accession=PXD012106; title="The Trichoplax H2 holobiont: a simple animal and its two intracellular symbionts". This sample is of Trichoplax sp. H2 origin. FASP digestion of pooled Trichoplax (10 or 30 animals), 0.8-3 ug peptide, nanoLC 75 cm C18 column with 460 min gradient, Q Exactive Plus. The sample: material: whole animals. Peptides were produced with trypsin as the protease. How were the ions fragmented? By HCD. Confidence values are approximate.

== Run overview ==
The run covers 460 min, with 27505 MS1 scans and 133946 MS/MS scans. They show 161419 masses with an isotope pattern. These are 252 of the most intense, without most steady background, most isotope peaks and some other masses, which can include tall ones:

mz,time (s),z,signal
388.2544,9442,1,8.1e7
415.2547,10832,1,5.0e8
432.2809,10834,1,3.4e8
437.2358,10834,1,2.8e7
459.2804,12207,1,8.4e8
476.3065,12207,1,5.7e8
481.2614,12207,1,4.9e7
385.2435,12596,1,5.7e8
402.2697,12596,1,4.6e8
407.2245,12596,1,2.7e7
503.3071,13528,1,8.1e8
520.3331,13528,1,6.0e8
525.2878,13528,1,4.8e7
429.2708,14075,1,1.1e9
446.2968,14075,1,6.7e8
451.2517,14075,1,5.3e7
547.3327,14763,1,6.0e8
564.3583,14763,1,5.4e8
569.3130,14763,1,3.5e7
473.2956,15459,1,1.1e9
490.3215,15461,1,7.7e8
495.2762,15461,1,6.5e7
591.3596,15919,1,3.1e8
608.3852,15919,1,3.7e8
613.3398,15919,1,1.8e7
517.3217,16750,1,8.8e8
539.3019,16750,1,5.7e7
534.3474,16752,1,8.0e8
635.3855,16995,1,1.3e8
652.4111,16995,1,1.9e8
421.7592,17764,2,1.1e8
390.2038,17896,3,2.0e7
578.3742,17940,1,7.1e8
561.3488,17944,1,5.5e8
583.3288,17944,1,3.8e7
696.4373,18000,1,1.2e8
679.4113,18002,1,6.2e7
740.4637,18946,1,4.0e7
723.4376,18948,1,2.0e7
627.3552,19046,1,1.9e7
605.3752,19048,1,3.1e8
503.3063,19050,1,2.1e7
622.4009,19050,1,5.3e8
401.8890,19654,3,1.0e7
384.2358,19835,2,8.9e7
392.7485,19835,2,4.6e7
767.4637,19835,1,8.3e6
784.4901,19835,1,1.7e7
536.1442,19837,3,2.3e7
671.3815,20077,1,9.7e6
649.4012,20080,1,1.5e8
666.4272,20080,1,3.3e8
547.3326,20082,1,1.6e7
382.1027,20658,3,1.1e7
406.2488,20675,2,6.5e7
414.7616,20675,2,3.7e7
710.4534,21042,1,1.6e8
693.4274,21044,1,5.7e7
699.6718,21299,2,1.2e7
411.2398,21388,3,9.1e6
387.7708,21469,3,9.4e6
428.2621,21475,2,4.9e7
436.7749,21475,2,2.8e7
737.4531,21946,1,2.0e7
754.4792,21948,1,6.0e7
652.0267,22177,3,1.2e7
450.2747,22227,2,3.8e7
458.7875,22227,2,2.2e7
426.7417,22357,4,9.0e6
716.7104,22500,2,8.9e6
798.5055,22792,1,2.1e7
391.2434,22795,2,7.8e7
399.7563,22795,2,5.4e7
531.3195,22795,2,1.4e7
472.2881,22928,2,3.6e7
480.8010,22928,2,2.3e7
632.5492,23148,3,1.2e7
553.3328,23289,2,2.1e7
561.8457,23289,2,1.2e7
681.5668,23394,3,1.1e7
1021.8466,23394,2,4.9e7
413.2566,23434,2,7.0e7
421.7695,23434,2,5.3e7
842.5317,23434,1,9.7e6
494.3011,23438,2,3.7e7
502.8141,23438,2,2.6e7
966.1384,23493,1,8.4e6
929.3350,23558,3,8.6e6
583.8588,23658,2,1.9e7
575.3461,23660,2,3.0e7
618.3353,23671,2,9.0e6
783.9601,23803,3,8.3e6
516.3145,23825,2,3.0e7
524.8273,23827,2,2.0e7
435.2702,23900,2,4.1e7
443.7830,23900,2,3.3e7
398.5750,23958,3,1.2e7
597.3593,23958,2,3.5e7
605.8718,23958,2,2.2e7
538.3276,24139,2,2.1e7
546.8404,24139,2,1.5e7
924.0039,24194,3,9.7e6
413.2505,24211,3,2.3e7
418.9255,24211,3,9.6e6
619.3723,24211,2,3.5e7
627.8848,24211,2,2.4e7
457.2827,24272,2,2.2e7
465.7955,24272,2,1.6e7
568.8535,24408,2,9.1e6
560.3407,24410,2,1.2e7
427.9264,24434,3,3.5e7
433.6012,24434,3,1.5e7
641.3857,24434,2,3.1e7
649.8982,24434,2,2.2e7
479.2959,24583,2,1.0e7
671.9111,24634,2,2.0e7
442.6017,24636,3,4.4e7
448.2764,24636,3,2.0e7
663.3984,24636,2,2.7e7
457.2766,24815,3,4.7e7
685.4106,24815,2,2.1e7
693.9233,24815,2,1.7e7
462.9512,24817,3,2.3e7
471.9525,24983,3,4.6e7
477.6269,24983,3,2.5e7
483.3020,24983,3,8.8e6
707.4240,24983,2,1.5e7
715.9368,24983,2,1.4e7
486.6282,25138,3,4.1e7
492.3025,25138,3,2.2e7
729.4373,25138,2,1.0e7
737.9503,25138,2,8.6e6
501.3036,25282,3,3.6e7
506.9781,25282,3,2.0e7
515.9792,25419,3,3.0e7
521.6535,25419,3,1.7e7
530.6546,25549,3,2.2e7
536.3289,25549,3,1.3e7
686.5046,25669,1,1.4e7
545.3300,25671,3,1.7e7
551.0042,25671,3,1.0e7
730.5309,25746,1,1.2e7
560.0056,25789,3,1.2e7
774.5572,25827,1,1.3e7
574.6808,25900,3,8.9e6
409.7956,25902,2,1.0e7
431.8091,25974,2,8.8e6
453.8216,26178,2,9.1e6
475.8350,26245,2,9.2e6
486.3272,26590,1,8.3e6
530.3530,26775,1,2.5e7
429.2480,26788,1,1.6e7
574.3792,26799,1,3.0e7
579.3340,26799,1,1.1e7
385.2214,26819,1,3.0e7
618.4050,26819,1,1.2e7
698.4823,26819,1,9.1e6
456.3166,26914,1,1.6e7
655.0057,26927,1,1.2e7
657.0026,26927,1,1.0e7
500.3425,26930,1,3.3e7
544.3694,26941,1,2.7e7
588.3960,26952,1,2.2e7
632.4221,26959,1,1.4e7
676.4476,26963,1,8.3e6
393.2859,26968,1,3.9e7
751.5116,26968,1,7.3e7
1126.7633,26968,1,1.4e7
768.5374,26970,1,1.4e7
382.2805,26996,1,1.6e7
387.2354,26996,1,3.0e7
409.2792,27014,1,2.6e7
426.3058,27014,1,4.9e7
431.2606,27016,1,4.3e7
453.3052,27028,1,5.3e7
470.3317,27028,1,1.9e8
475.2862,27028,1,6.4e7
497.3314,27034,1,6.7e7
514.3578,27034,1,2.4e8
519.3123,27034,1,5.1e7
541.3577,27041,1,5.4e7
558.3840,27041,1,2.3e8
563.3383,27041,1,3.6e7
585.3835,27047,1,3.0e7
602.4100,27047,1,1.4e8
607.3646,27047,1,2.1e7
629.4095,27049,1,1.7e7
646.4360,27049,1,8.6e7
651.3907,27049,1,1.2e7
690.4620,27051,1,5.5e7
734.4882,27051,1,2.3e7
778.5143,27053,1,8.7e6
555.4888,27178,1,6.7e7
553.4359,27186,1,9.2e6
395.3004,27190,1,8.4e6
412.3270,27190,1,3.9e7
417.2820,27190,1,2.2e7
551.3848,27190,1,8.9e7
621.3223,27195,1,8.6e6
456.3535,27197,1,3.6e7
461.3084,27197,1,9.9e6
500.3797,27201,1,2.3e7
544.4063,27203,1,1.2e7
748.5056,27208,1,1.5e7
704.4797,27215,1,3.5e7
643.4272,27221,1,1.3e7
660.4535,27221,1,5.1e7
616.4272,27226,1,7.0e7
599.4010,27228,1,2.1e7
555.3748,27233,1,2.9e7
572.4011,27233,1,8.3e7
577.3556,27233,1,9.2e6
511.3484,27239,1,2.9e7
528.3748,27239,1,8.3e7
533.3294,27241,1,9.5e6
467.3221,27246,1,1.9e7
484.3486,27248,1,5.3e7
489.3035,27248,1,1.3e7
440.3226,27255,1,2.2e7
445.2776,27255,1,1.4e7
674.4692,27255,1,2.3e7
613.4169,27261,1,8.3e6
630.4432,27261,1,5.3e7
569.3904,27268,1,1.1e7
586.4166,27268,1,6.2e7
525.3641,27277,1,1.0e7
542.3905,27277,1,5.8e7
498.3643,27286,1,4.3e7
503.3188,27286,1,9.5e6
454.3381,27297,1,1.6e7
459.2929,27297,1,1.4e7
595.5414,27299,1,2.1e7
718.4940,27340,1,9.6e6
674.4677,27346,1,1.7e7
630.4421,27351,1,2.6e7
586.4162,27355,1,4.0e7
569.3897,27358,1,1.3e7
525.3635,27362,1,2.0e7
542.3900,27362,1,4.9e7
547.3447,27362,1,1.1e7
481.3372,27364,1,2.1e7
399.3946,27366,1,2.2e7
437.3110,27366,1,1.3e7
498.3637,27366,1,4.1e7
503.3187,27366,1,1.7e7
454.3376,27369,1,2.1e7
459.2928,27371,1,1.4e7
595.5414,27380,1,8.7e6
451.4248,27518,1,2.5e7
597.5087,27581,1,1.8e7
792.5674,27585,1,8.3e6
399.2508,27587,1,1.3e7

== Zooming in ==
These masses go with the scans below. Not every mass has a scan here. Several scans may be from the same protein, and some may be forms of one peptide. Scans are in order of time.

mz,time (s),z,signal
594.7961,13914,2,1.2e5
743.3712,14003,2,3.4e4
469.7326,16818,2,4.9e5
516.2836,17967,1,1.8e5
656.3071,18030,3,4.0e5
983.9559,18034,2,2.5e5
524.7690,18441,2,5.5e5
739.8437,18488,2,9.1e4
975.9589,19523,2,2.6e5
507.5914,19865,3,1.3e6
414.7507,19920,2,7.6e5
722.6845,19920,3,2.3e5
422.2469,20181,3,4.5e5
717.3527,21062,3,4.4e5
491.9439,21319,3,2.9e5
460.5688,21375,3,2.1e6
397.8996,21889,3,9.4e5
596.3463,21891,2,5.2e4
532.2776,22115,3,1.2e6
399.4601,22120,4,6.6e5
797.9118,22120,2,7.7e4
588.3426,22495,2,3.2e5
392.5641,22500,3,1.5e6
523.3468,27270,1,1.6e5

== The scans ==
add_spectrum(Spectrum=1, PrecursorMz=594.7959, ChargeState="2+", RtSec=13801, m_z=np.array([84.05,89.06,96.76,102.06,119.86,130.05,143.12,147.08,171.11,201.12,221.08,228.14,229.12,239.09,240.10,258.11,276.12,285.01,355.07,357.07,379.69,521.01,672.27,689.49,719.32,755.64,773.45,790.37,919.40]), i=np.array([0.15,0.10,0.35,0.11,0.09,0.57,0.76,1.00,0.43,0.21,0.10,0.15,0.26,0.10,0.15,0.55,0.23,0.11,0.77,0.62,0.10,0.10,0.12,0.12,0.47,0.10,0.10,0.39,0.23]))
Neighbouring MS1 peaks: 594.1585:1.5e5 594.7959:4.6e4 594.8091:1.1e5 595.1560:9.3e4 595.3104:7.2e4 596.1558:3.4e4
Peak labels:
| m/z | ion |
|---|---|
| 719.32 | y6 |
| 790.37 | y7 +A |
| 919.40 | y8 +E |
| 171.11 | b2 +AV |
| 143.12 | a2 |
| 84.05 | immonium E-H2O |
| 102.06 | immonium E |
Ranking:
1. AVVEASDDNIR 90%

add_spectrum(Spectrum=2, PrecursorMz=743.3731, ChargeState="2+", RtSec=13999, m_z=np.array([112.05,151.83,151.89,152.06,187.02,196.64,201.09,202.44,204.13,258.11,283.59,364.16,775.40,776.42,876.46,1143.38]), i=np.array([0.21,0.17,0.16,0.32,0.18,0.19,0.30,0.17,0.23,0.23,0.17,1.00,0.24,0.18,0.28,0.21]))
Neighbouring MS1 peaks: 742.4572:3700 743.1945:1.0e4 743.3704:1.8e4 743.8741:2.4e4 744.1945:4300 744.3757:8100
Peak labels:
| m/z | ion |
|---|---|
| 204.13 | y2 +GK |
| 364.16 | y3 +C(cam) |
| 775.40 | y8 |
| 876.46 | y9 +T |
| 201.09 | int(AE) |
| 258.11 | int(AEG) |
Ranking:
1. (pyro)-QLAEGQTGAAVIC(cam)GK 90%

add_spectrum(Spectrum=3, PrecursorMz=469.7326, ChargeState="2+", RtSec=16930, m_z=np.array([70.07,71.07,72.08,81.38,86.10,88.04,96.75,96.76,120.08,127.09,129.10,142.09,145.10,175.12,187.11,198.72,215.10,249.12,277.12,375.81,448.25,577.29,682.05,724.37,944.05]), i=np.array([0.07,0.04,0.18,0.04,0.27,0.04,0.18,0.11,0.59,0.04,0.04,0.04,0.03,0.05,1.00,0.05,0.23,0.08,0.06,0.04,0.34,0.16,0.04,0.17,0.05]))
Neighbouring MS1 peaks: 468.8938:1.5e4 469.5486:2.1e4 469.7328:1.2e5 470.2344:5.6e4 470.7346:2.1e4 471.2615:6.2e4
Peak labels:
| m/z | ion |
|---|---|
| 175.12 | y1 +R |
| 448.25 | y4 +TAT |
| 577.29 | y5 +E |
| 724.37 | y6 +F |
| 215.10 | b2 +DV |
| 88.04 | a1 |
| 187.11 | a2 |
| 249.12 | int(FE-CO) |
| 277.12 | int(FE) |
| 72.08 | immonium V |
| 120.08 | immonium F |
Ranking:
1. DVFETATR 99%

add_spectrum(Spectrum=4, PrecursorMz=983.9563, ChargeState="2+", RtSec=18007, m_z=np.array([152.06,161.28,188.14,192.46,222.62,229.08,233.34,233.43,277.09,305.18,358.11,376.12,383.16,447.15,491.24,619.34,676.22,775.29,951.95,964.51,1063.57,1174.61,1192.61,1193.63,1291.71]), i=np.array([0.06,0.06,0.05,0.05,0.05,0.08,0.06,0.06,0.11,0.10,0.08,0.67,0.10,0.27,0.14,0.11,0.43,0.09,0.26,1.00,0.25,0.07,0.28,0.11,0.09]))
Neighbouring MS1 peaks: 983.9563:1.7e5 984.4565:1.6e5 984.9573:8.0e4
Peak labels:
| m/z | ion |
|---|---|
| 305.18 | y3 +GTK |
| 491.24 | y5 +GE |
| 619.34 | y6 +K |
| 964.51 | y9 +PTF |
| 1063.57 | y10 +V |
| 1192.61 | y11 +E |
| 229.08 | b2 +(ac)-GE |
| 376.12 | b3 +M(ox) |
| 447.15 | b4 +A |
| 676.22 | b6 +ND |
| 775.29 | b7 +V |
| 1174.61 | y11-H2O |
| 358.11 | b3-H2O |
| 383.16 | b4-CH4SO |
| 951.95 | p-CH4SO++ |
| 277.09 | int(EM(ox)) |
Ranking:
1. (ac)-GEM(ox)ANDVEVPTFKGEGTK 99%

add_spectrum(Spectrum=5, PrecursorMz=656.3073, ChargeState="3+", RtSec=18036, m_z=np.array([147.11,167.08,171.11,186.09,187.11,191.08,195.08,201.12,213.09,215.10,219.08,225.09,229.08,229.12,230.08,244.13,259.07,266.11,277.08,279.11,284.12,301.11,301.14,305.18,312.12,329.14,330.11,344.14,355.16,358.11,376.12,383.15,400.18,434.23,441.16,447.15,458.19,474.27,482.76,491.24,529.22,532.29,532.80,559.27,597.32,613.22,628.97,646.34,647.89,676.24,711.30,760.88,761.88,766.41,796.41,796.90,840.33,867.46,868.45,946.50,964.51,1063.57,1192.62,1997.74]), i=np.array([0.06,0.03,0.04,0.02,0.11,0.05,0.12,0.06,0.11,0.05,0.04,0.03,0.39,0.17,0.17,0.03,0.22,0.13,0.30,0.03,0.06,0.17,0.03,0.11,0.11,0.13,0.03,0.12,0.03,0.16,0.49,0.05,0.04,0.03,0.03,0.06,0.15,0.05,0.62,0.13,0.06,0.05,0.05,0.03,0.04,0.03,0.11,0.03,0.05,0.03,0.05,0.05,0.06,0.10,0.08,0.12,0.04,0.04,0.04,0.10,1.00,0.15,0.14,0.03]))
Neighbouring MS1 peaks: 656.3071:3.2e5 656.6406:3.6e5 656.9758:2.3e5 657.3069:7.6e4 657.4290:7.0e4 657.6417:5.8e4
Same neutral mass as scan 4, in a different charge state and at about the same time. Shared peaks include that scan's b2, b3, b4, y3, y5, y9, y10 and y11.
Peak labels:
| m/z | ion |
|---|---|
| 147.11 | y1 +K |
| 305.18 | y3 +GT |
| 491.24 | y5 +GE |
| 766.41 | y7 +FK |
| 867.46 | y8 +T |
| 964.51 | y9 +P |
| 482.76 | y9++ |
| 1063.57 | y10 +V |
| 532.29 | y10++ |
| 1192.62 | y11 +E |
| 646.34 | y12++ +V |
| 760.88 | y14++ +ND |
| 796.41 | y15++ +A |
| 229.08 | b2 +(ac)-GE |
| 376.12 | b3 +M(ox) |
| 447.15 | b4 +A |
| 946.50 | y9-H2O |
| 312.12 | b3-CH4SO |
| 358.11 | b3-H2O |
| 383.15 | b4-CH4SO |
| 840.33 | b8-CH4SO |
| 186.09 | int(AN) |
| 187.11 | int(DV-CO) |
| 191.08 | int(M(ox)A-CO) |
| 201.12 | int(VE-CO) |
| 215.10 | int(DV) |
| 219.08 | int(M(ox)A) |
| 229.12 | int(VE) |
| 230.08 | int(ND) |
| 259.07 | int(EM(ox)-H2O) |
| 277.08 | int(EM(ox)) |
| 301.11 | int(AND) |
| 329.14 | int(NDV) |
| 344.14 | int(DVE) |
| 400.18 | int(ANDV) |
| 458.19 | int(NDVE) |
| 474.27 | int(PTFK) |
| 532.80 | y10++ isotope |
Ranking:
1. (ac)-GEM(ox)ANDVEVPTFKGEGTK 99%

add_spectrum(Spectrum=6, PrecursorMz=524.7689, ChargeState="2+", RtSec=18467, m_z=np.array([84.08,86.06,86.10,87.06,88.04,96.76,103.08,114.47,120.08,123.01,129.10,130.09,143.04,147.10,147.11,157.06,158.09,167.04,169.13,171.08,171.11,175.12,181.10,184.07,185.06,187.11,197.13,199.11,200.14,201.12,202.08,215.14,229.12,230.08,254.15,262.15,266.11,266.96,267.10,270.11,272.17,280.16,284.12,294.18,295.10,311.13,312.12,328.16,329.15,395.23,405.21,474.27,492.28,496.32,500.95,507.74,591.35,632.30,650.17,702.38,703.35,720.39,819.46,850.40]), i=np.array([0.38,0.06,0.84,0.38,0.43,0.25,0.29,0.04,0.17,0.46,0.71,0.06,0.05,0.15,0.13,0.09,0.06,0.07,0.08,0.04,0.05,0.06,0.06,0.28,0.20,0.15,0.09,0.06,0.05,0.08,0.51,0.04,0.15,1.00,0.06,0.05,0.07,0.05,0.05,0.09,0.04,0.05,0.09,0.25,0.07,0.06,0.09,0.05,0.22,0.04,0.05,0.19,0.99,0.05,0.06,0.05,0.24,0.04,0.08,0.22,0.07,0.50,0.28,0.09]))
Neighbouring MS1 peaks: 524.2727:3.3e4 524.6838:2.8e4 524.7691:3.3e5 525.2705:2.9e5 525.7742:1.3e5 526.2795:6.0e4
Peak labels:
| m/z | ion |
|---|---|
| 147.11 | y1 +K |
| 294.18 | y2 +F |
| 395.23 | y3 +T |
| 492.28 | y4 +P |
| 591.35 | y5 +V |
| 720.39 | y6 +E |
| 819.46 | y7 +V |
| 230.08 | b2 +ND |
| 329.15 | b3 +V |
| 129.10 | y1-H2O |
| 130.09 | y1-NH3 |
| 474.27 | y4-H2O |
| 702.38 | y6-H2O |
| 311.13 | b3-H2O |
| 312.12 | b3-NH3 |
| 87.06 | a1 |
| 202.08 | a2 |
| 169.13 | int(VP-CO) |
| 171.11 | int(PT-CO) |
| 181.10 | int(PT-H2O) |
| 197.13 | int(VP) |
| 199.11 | int(PT) |
| 201.12 | int(VE-CO) |
| 229.12 | int(VE) |
| 84.08 | immonium K-NH3 |
| 88.04 | immonium D |
| 120.08 | immonium F |
Ranking:
1. NDVEVPTFK 99%

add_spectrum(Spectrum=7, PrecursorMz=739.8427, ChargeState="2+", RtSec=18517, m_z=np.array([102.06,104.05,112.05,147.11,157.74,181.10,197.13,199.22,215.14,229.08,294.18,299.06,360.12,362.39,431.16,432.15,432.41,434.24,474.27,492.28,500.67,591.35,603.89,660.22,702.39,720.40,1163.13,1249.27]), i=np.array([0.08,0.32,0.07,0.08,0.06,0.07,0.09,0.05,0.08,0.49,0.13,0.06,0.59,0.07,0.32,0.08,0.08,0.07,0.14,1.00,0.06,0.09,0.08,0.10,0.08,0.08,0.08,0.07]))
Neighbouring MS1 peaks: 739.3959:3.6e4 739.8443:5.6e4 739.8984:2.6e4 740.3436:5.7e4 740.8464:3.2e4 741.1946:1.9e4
Against scan 6, this peptide measures about 430.15 Da heavier. Shared peaks include that scan's y1, y2, y4 and y5.
Peak labels:
| m/z | ion |
|---|---|
| 147.11 | y1 +K |
| 294.18 | y2 +F |
| 492.28 | y4 +PT |
| 591.35 | y5 +V |
| 229.08 | b2 +(ac)-GE |
| 360.12 | b3 +M |
| 431.16 | b4 +A |
| 474.27 | y4-H2O |
| 702.39 | y6-H2O |
| 197.13 | int(VP) |
| 432.15 | int(MAND) |
| 102.06 | immonium E |
| 104.05 | immonium M |
Ranking:
1. (ac)-GEMANDVEVPTFK 99%

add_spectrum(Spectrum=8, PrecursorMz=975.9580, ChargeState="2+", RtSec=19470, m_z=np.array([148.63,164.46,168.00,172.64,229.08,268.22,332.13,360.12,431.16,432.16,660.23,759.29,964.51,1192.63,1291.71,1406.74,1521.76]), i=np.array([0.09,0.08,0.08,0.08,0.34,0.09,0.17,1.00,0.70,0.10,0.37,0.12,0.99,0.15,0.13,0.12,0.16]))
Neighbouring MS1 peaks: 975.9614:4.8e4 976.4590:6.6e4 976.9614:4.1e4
Relative to scan 4, the neutral mass is about 16.00 Da lighter. Shared peaks include that scan's b2, y9 and y11. Shifted by that mass: scan 4's b3 to 360.12, b4 to 431.16, b6 to 660.23, b7 to 759.29.
Peak labels:
| m/z | ion |
|---|---|
| 964.51 | y9 |
| 1192.63 | y11 +EV |
| 1291.71 | y12 +V |
| 229.08 | b2 +(ac)-GE |
| 360.12 | b3 +M |
| 431.16 | b4 +A |
| 660.23 | b6 +ND |
| 759.29 | b7 +V |
| 332.13 | a3 |
| 432.16 | int(MAND) |
Ranking:
1. (ac)-GEMANDVEVPTFKGEGTK 90%

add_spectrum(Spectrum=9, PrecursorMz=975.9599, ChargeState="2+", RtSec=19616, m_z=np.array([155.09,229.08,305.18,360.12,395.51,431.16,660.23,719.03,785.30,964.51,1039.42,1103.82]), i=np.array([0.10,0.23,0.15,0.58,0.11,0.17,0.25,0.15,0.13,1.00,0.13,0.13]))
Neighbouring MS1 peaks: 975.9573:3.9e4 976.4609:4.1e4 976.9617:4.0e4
Same precursor as scan 8, but 2 min later. The peaks in common include scan 8's b2, b3, b4, b6 and y9.
Peak labels:
| m/z | ion |
|---|---|
| 305.18 | y3 +GTK |
| 964.51 | y9 |
| 229.08 | b2 +(ac)-GE |
| 360.12 | b3 +M |
| 431.16 | b4 +A |
| 660.23 | b6 +ND |
Ranking:
1. (ac)-GEMANDVEVPTFKGEGTK 90%

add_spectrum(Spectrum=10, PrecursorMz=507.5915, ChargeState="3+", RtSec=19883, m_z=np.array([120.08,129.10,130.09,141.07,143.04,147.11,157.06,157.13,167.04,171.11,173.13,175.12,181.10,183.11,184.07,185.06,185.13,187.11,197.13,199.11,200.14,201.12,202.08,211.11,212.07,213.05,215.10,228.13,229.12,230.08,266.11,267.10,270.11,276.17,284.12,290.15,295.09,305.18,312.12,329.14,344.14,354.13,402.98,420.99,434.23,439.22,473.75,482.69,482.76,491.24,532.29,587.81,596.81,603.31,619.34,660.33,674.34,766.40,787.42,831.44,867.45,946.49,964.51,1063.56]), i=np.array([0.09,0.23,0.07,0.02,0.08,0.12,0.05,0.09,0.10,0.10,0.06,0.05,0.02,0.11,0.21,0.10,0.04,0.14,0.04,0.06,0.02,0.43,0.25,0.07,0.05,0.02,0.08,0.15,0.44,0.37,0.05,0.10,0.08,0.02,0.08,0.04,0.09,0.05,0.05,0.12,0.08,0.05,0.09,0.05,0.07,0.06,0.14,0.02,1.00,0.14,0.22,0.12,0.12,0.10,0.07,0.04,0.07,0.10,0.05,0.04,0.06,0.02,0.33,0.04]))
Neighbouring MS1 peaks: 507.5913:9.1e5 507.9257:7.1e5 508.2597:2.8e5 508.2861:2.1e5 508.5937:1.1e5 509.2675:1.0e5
Relative to scan 6, this peptide measures about 472.23 Da heavier. Shared peaks include scan 6's b2, b3 and y1. Moved by the same mass: that scan's y2 to 766.40 (y7 here), y3 to 867.45 (y8 here), y4 to 964.51 (y9 here).
Peak labels:
| m/z | ion |
|---|---|
| 147.11 | y1 +K |
| 305.18 | y3 +GT |
| 491.24 | y5 +GE |
| 619.34 | y6 +K |
| 766.40 | y7 +F |
| 867.45 | y8 +T |
| 964.51 | y9 +P |
| 482.76 | y9++ |
| 532.29 | y10++ +V |
| 596.81 | y11++ +E |
| 230.08 | b2 +ND |
| 329.14 | b3 +V |
| 129.10 | y1-H2O |
| 130.09 | y1-NH3 |
| 946.49 | y9-H2O |
| 473.75 | y9-H2O++ |
| 587.81 | y11-H2O++ |
| 212.07 | b2-H2O |
| 213.05 | b2-NH3 |
| 312.12 | b3-NH3 |
| 202.08 | a2 |
| 171.11 | int(PT-CO) |
| 181.10 | int(PT-H2O) |
| 187.11 | int(DV-CO) |
| 197.13 | int(VP) |
| 199.11 | int(PT) |
| 201.12 | int(VE-CO) |
| 211.11 | int(VE-H2O) |
| 215.10 | int(DV) |
| 229.12 | int(VE) |
| 276.17 | int(FK) |
| 344.14 | int(DVE) |
| 120.08 | immonium F |
Ranking:
1. NDVEVPTFKGEGTK 99%

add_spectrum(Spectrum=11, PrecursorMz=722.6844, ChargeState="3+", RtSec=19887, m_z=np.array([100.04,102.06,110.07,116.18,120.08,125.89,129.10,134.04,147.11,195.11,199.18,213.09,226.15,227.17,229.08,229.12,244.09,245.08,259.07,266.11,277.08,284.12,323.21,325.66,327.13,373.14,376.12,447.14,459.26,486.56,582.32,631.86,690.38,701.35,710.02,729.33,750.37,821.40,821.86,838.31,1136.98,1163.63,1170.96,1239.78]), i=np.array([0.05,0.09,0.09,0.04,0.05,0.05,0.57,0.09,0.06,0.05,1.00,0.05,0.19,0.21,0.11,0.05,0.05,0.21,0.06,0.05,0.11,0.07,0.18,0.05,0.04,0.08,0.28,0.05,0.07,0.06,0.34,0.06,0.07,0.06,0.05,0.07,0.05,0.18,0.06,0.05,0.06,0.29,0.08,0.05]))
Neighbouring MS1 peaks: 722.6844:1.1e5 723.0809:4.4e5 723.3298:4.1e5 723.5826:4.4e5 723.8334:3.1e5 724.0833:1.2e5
Compared with scan 5, this peptide measures about 199.13 Da heavier. The peaks in common include scan 5's b2, b3 and y1. Moved by the same mass, divided by the ion's charge: that scan's y5 to 690.38 (y7 here), y9 to 1163.63 (y11 here), y9++ to 582.32 (y11++ here), y10++ to 631.86 (y12++ here).
Peak labels:
| m/z | ion |
|---|---|
| 147.11 | y1 +K |
| 690.38 | y7 |
| 1163.63 | y11 |
| 582.32 | y11++ |
| 631.86 | y12++ +V |
| 100.04 | b1 +(ac)-G |
| 229.08 | b2 +E |
| 376.12 | b3 +M(ox) |
| 129.10 | y1-H2O |
| 701.35 | p-CH4SO+++ |
| 244.09 | int(GEG) |
| 102.06 | immonium E |
| 120.08 | immonium F |
Ranking:
1. (ac)-GEM(ox)ANDVEVPTFKGEGTKAK 90%

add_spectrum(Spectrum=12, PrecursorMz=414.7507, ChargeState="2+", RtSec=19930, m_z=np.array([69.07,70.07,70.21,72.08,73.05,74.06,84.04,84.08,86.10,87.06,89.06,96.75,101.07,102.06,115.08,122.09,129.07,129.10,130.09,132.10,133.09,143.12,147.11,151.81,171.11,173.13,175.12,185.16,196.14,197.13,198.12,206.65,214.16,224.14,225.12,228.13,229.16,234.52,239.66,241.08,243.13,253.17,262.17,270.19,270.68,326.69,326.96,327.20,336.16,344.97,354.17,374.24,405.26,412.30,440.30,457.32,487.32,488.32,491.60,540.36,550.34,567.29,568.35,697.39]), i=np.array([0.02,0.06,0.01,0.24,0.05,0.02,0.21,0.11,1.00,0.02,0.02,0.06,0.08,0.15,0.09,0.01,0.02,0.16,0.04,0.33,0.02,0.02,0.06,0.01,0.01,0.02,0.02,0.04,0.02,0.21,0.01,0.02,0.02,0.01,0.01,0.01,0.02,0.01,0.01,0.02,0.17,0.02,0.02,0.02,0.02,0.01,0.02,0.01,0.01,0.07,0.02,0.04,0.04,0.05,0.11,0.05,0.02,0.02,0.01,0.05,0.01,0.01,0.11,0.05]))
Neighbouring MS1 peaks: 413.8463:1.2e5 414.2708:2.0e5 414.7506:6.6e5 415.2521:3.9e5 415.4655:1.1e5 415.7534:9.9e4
Peak labels: nothing assigned
Ranking: not identified

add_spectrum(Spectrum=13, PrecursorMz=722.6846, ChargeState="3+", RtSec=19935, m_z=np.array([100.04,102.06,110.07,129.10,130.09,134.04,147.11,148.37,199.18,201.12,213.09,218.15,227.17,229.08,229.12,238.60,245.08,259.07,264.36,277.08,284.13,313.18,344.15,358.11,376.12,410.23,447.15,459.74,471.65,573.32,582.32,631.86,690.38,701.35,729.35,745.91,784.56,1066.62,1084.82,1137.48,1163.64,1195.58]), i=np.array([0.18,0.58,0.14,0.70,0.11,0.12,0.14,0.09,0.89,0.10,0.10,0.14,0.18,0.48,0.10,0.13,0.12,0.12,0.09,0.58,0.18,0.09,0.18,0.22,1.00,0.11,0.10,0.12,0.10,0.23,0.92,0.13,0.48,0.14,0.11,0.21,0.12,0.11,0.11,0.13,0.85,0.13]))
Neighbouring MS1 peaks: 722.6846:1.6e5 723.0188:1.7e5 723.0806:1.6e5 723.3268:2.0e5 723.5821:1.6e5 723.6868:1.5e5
The same precursor as scan 11. Shared peaks include scan 11's b1, b2, b3, y1, y7, y11, y11++ and y12++.
Peak labels:
| m/z | ion |
|---|---|
| 147.11 | y1 +K |
| 218.15 | y2 +A |
| 690.38 | y7 |
| 1163.64 | y11 |
| 582.32 | y11++ |
| 631.86 | y12++ +V |
| 745.91 | y14++ +VE |
| 100.04 | b1 +(ac)-G |
| 229.08 | b2 +E |
| 376.12 | b3 +M(ox) |
| 447.15 | b4 +A |
| 129.10 | y1-H2O |
| 130.09 | y1-NH3 |
| 201.12 | y2-NH3 |
| 573.32 | y11-H2O++ |
| 358.11 | b3-H2O |
| 701.35 | p-CH4SO+++ |
| 229.12 | int(VE) |
| 277.08 | int(EM(ox)) |
| 344.15 | int(DVE) |
| 102.06 | immonium E |
Ranking:
1. (ac)-GEM(ox)ANDVEVPTFKGEGTKAK 99%

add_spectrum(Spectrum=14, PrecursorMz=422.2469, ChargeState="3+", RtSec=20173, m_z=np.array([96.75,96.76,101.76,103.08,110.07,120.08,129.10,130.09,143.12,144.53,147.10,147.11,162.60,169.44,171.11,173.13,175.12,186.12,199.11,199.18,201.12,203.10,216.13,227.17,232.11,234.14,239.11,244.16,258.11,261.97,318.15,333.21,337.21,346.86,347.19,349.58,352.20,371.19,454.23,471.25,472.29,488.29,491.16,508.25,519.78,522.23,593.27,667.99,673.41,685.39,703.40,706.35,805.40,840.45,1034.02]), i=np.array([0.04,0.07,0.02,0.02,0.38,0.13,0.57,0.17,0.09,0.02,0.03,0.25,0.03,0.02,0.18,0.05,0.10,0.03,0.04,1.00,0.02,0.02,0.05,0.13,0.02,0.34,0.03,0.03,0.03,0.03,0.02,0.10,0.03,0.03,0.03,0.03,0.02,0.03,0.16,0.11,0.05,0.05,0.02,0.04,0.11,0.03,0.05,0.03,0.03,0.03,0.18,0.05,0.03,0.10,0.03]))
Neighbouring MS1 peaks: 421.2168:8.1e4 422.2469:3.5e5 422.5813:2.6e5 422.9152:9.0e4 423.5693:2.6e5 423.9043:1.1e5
Peak labels:
| m/z | ion |
|---|---|
| 147.11 | y1 +K |
| 234.14 | y2 +S |
| 333.21 | y3 +V |
| 703.40 | y7 |
| 352.20 | y7++ |
| 840.45 | y8 +H |
| 471.25 | y9++ +T |
| 519.78 | y10++ +P |
| 346.86 | y10+++ |
| 227.17 | b2 +LL |
| 129.10 | y1-H2O |
| 130.09 | y1-NH3 |
| 216.13 | y2-H2O |
| 199.18 | a2 |
| 171.11 | int(PT-CO) |
| 199.11 | int(PT) |
| 239.11 | int(TH) |
| 258.11 | int(GEA) |
| 371.19 | int(GEAI) |
| 522.23 | int(PTHGE) |
| 593.27 | int(PTHGEA) |
| 110.07 | immonium H |
| 347.19 | y10+++ isotope |
Ranking:
1. LLPTHGEAIVSK 99%

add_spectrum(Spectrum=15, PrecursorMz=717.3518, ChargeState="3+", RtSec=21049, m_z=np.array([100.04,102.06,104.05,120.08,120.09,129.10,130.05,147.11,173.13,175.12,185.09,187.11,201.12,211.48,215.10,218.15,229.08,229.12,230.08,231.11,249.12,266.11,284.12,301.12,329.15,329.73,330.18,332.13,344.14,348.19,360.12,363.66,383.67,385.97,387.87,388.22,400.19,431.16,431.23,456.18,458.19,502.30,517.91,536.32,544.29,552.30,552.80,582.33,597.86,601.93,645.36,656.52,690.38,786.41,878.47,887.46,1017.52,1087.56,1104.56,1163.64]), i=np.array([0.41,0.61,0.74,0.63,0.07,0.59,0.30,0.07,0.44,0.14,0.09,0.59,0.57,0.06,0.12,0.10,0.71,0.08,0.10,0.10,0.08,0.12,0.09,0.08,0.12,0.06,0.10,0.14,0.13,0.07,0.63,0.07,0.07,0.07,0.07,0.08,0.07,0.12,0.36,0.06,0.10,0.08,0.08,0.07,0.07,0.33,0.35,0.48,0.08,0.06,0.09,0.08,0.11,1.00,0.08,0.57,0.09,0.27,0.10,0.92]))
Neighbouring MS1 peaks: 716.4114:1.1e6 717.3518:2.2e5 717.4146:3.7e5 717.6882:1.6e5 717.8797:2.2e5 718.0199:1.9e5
Against scan 11, the neutral mass is about 16.00 Da lighter. Recurring here: that scan's b1, b2, y1, y7, y11 and y11++. Moved by the same mass: that scan's b3 to 360.12.
Peak labels:
| m/z | ion |
|---|---|
| 147.11 | y1 +K |
| 218.15 | y2 +A |
| 690.38 | y7 |
| 1163.64 | y11 |
| 582.33 | y11++ |
| 100.04 | b1 +(ac)-G |
| 229.08 | b2 +E |
| 360.12 | b3 +M |
| 431.16 | b4 +A |
| 129.10 | y1-H2O |
| 201.12 | y2-NH3 |
| 887.46 | y17-NH3++ |
| 332.13 | a3 |
| 187.11 | int(DV-CO) |
| 215.10 | int(DV) |
| 229.12 | int(VE) |
| 230.08 | int(ND) |
| 231.11 | int(TF-H2O) |
| 249.12 | int(TF) |
| 301.12 | int(AND) |
| 329.15 | int(NDV) |
| 344.14 | int(DVE) |
| 458.19 | int(NDVE) |
| 102.06 | immonium E |
| 104.05 | immonium M |
| 120.08 | immonium F |
Ranking:
1. (ac)-GEMANDVEVPTFKGEGTKAK 90%

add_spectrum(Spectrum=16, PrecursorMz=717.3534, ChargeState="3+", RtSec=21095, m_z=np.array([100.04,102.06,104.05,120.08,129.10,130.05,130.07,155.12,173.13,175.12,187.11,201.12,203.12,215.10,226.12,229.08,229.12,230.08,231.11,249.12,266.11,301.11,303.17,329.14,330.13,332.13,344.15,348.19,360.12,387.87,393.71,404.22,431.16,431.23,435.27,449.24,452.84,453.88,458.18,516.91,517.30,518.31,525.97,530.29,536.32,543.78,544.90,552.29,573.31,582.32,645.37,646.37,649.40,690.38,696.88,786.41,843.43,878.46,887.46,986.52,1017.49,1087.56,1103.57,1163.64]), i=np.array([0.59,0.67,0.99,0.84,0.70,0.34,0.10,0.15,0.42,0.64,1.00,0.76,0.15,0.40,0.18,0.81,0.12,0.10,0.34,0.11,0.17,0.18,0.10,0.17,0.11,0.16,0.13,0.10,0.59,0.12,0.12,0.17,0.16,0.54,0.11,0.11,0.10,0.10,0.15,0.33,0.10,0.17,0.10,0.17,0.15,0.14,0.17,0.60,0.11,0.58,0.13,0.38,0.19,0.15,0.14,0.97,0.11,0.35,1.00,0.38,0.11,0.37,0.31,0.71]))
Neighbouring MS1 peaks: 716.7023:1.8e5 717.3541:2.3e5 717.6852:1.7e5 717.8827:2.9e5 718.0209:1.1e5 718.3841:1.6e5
Same precursor as scan 15. Shared peaks include that scan's b1, b2, b3, b4, y7, y11 and y11++.
Peak labels:
| m/z | ion |
|---|---|
| 690.38 | y7 |
| 1163.64 | y11 |
| 582.32 | y11++ |
| 100.04 | b1 +(ac)-G |
| 229.08 | b2 +E |
| 360.12 | b3 +M |
| 431.16 | b4 +A |
| 129.10 | y1-H2O |
| 201.12 | y2-NH3 |
| 887.46 | y17-NH3++ |
| 1017.49 | y19-NH3++ |
| 332.13 | a3 |
| 301.11 | int(AND) |
| 329.14 | int(NDV) |
| 344.15 | int(DVE) |
| 458.18 | int(NDVE) |
| 102.06 | immonium E |
| 104.05 | immonium M |
| 120.08 | immonium F |
Ranking:
1. (ac)-GEMANDVEVPTFKGEGTKAK 90%
Apparently also in the isolation window: SLFTVTPGSEQIR/2 at m/z 717.88, with y1 175.12, b3 348.19, b4 449.24, y7 786.41, y9 986.52

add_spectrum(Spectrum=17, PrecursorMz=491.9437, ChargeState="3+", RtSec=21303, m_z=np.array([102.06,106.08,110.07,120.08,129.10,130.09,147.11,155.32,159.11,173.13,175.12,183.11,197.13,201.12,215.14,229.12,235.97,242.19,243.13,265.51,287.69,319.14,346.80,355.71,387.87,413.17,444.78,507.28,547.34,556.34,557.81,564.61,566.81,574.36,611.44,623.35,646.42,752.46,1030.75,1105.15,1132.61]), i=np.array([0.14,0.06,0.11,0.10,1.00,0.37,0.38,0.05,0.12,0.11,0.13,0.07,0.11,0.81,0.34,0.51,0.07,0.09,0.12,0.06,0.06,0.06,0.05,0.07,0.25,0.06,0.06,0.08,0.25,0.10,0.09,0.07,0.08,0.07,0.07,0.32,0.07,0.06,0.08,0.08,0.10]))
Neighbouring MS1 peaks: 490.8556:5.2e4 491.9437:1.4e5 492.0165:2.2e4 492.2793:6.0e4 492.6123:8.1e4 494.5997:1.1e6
Peak labels:
| m/z | ion |
|---|---|
| 147.11 | y1 +K |
| 547.34 | y5 |
| 646.42 | y6 +V |
| 444.78 | y8++ +NK |
| 1132.61 | y10 +ED |
| 566.81 | y10++ |
| 623.35 | y11++ +L |
| 229.12 | b2 +VE |
| 129.10 | y1-H2O |
| 130.09 | y1-NH3 |
| 242.19 | y2-H2O |
| 557.81 | y10-H2O++ |
| 201.12 | a2 |
| 215.14 | int(EL-CO) |
| 243.13 | int(EL) |
| 102.06 | immonium E |
Ranking:
1. VELEDNKVSLSLK 98%

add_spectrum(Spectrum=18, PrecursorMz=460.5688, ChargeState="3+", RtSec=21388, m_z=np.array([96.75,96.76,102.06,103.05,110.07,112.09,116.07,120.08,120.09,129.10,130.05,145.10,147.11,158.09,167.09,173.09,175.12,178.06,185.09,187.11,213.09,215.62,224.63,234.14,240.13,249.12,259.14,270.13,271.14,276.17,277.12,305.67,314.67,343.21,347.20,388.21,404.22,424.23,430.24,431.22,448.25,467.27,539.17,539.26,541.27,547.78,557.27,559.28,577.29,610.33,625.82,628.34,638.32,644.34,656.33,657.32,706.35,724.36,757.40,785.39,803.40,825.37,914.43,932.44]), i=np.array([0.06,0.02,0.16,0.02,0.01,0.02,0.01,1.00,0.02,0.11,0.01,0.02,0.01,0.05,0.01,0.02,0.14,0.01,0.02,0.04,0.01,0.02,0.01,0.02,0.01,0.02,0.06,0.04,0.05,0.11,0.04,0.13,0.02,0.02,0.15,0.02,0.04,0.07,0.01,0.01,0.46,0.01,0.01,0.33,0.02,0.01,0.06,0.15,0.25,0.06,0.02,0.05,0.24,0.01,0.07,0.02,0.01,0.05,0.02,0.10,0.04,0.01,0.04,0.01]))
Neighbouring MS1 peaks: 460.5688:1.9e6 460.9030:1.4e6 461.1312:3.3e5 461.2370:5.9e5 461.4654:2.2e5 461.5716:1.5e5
Relative to scan 3, the neutral mass is about 441.23 Da heavier. Recurring here: that scan's y1, y4, y5 and y6. Moved by the same mass: scan 3's b2 to 656.33 (b6 here).
Peak labels:
| m/z | ion |
|---|---|
| 175.12 | y1 +R |
| 276.17 | y2 +T |
| 347.20 | y3 +A |
| 448.25 | y4 +T |
| 224.63 | y4++ |
| 577.29 | y5 +E |
| 724.36 | y6 +F |
| 547.78 | y9++ +RDV |
| 625.82 | y11++ +GV |
| 557.27 | b5 |
| 656.33 | b6 +V |
| 803.40 | b7 +F |
| 932.44 | b8 +E |
| 158.09 | y1-NH3 |
| 259.14 | y2-NH3 |
| 430.24 | y4-H2O |
| 431.22 | y4-NH3 |
| 215.62 | y4-H2O++ |
| 559.28 | y5-H2O |
| 706.35 | y6-H2O |
| 424.23 | b4-H2O |
| 539.26 | b5-H2O |
| 270.13 | b5-H2O++ |
| 638.32 | b6-H2O |
| 785.39 | b7-H2O |
| 914.43 | b8-H2O |
| 102.06 | a1 |
| 628.34 | a6 |
| 145.10 | int(TA-CO) |
| 173.09 | int(TA) |
| 249.12 | int(FE-CO) |
| 277.12 | int(FE) |
| 112.09 | immonium R-NH3 |
| 120.08 | immonium F |
Ranking:
1. EGVRDVFETATR 99%

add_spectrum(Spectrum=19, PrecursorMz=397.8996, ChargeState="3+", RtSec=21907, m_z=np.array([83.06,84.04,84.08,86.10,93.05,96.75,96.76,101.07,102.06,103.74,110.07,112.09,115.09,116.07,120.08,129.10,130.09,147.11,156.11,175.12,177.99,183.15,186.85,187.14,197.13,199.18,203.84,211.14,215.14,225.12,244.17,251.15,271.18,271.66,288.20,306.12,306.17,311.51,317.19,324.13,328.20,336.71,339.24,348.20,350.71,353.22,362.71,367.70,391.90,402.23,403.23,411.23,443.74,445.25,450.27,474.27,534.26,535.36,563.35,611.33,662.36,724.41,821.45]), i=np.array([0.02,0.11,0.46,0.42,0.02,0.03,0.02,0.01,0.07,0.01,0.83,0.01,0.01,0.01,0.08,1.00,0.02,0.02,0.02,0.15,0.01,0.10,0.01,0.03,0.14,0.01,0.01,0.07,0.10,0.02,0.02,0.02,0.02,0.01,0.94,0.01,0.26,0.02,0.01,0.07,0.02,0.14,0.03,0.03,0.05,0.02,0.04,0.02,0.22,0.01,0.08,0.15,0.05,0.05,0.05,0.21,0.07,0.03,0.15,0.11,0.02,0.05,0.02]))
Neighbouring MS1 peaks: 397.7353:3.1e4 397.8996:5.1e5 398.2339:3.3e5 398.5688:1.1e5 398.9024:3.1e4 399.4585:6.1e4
Peak labels:
| m/z | ion |
|---|---|
| 175.12 | y1 +R |
| 288.20 | y2 +I |
| 403.23 | y3 +D |
| 474.27 | y4 +A |
| 611.33 | y5 +H |
| 306.17 | y5++ |
| 724.41 | y6 +L |
| 362.71 | y6++ |
| 821.45 | y7 +P |
| 411.23 | y7++ |
| 317.19 | y8+++ +K |
| 271.18 | y2-NH3 |
| 225.12 | b2-H2O |
| 353.22 | b3-H2O |
| 450.27 | b4-H2O |
| 563.35 | b5-H2O |
| 350.71 | b6-H2O++ |
| 443.74 | b8-H2O++ |
| 102.06 | a1 |
| 215.14 | a2 |
| 391.90 | p-H2O+++ |
| 183.15 | int(PL-CO) |
| 211.14 | int(PL) |
| 251.15 | int(LH) |
| 324.13 | int(HAD) |
| 339.24 | int(LKP) |
| 348.20 | int(PLH) |
| 534.26 | int(PLHAD) |
| 84.04 | immonium E-H2O |
| 84.08 | immonium K-NH3 |
| 86.10 | immonium L/I |
| 110.07 | immonium H |
| 112.09 | immonium R-NH3 |
Ranking:
1. ELKPLHADIR 99%

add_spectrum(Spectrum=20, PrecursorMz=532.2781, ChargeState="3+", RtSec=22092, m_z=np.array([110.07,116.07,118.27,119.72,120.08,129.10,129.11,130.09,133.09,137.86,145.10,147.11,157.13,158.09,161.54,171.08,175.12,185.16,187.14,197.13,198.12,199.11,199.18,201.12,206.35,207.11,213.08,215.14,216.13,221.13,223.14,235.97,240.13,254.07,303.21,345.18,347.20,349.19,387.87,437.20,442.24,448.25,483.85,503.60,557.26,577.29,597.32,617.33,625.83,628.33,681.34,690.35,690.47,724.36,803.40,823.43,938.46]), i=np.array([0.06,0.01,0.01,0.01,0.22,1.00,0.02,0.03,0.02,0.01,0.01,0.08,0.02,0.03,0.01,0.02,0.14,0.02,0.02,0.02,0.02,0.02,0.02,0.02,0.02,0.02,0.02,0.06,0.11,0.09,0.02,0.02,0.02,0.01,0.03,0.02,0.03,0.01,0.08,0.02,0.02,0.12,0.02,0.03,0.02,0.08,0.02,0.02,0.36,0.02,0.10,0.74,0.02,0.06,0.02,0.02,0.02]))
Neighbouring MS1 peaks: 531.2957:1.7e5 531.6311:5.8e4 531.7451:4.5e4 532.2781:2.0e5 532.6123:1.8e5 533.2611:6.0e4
Relative to scan 18, this peptide measures about 215.13 Da heavier. Shared peaks include scan 18's y1, y3, y4, y5, y6 and y11++.
Peak labels:
| m/z | ion |
|---|---|
| 175.12 | y1 +R |
| 347.20 | y3 +AT |
| 448.25 | y4 +T |
| 577.29 | y5 +E |
| 724.36 | y6 +F |
| 823.43 | y7 +V |
| 938.46 | y8 +D |
| 597.32 | y10++ +VR |
| 625.83 | y11++ +G |
| 690.35 | y12++ +E |
| 216.13 | b2 +SK |
| 345.18 | b3 +E |
| 158.09 | y1-NH3 |
| 681.34 | y12-H2O++ |
| 198.12 | b2-H2O |
| 199.11 | b2-NH3 |
| 442.24 | int(EGVR) |
| 120.08 | immonium F |
| 129.11 | immonium R |
Ranking:
1. SKEGVRDVFETATR 99%

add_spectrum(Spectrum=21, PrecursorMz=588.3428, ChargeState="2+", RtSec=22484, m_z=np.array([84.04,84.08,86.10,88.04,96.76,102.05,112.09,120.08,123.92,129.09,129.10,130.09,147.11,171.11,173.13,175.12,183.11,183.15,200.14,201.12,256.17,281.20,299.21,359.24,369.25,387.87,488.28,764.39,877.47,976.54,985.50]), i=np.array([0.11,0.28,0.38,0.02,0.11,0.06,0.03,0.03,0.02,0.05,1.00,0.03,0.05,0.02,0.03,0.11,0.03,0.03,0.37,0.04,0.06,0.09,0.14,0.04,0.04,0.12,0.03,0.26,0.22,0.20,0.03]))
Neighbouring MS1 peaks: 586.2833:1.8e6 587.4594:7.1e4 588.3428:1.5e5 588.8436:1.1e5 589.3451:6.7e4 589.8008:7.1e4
Peak labels:
| m/z | ion |
|---|---|
| 175.12 | y1 +R |
| 359.24 | y3 +LA |
| 488.28 | y4 +E |
| 764.39 | y6 +FE |
| 877.47 | y7 +I |
| 976.54 | y8 +V |
| 200.14 | b2 +AK |
| 299.21 | b3 +V |
| 183.11 | b2-NH3 |
| 281.20 | b3-H2O |
| 84.04 | immonium E-H2O |
| 84.08 | immonium K-NH3 |
| 86.10 | immonium L/I |
| 102.05 | immonium E |
| 112.09 | immonium R-NH3 |
| 120.08 | immonium F |
Ranking:
1. AKVIFEELAR 99%

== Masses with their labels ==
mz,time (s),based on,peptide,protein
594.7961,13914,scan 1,AVVEASDDNIR,Uncharacterized protein (B3SD55)
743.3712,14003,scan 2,(pyro)-QLAEGQTGAAVIC(cam)GK,Uncharacterized protein (B3SD55)
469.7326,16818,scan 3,DVFETATR,Uncharacterized protein (B3RIM6)
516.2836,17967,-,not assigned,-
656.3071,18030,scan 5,(ac)-GEM(ox)ANDVEVPTFKGEGTK,SCP2 domain-containing protein (B3S4X5)
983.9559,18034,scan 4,(ac)-GEM(ox)ANDVEVPTFKGEGTK,SCP2 domain-containing protein (B3S4X5)
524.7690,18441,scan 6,NDVEVPTFK,SCP2 domain-containing protein (B3S4X5)
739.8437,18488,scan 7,(ac)-GEMANDVEVPTFK,SCP2 domain-containing protein (B3S4X5)
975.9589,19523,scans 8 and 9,(ac)-GEMANDVEVPTFKGEGTK,SCP2 domain-containing protein (B3S4X5)
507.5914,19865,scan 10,NDVEVPTFKGEGTK,SCP2 domain-containing protein (B3S4X5)
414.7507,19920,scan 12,not assigned,-
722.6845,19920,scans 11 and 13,(ac)-GEM(ox)ANDVEVPTFKGEGTKAK,SCP2 domain-containing protein (B3S4X5)
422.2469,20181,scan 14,LLPTHGEAIVSK,SCP2 domain-containing protein (B3S4X5)
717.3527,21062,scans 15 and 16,(ac)-GEMANDVEVPTFKGEGTKAK,SCP2 domain-containing protein (B3S4X5)
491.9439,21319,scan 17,VELEDNKVSLSLK,Uncharacterized protein (B3SD55)
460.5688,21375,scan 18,EGVRDVFETATR,Uncharacterized protein (B3RIM6)
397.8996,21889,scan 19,ELKPLHADIR,SCP2 domain-containing protein (B3S4X5)
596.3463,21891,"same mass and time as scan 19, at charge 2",ELKPLHADIR,SCP2 domain-containing protein (B3S4X5)
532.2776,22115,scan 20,SKEGVRDVFETATR,Uncharacterized protein (B3RIM6)
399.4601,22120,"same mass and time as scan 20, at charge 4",SKEGVRDVFETATR,Uncharacterized protein (B3RIM6)
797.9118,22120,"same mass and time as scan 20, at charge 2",SKEGVRDVFETATR,Uncharacterized protein (B3RIM6)
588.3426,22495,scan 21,AKVIFEELAR,SCP2 domain-containing protein (B3S4X5)
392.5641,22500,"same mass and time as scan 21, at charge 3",AKVIFEELAR,SCP2 domain-containing protein (B3S4X5)
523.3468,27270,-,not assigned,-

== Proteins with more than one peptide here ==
- Scans 1, 2 and 17: 3 peptides of Uncharacterized protein (TRIADDRAFT_33763, B3SD55, Trichoplax adhaerens). These scans cover residues 111-125, 266-278 and 413-423 of its 509 residues.
- Scans 3, 18 and 20: 3 peptides of Uncharacterized protein (TRIADDRAFT_20369, B3RIM6, Trichoplax adhaerens). These scans cover residues 163-176 of its 193 residues.
- Scans 4, 5, 6, 7, 8, 9, 10, 11, 13, 14, 15, 16, 19 and 21: 8 peptides of SCP2 domain-containing protein (TRIADDRAFT_59382, B3S4X5, Trichoplax adhaerens). These scans cover residues 2-41 and 132-141 of its 144 residues.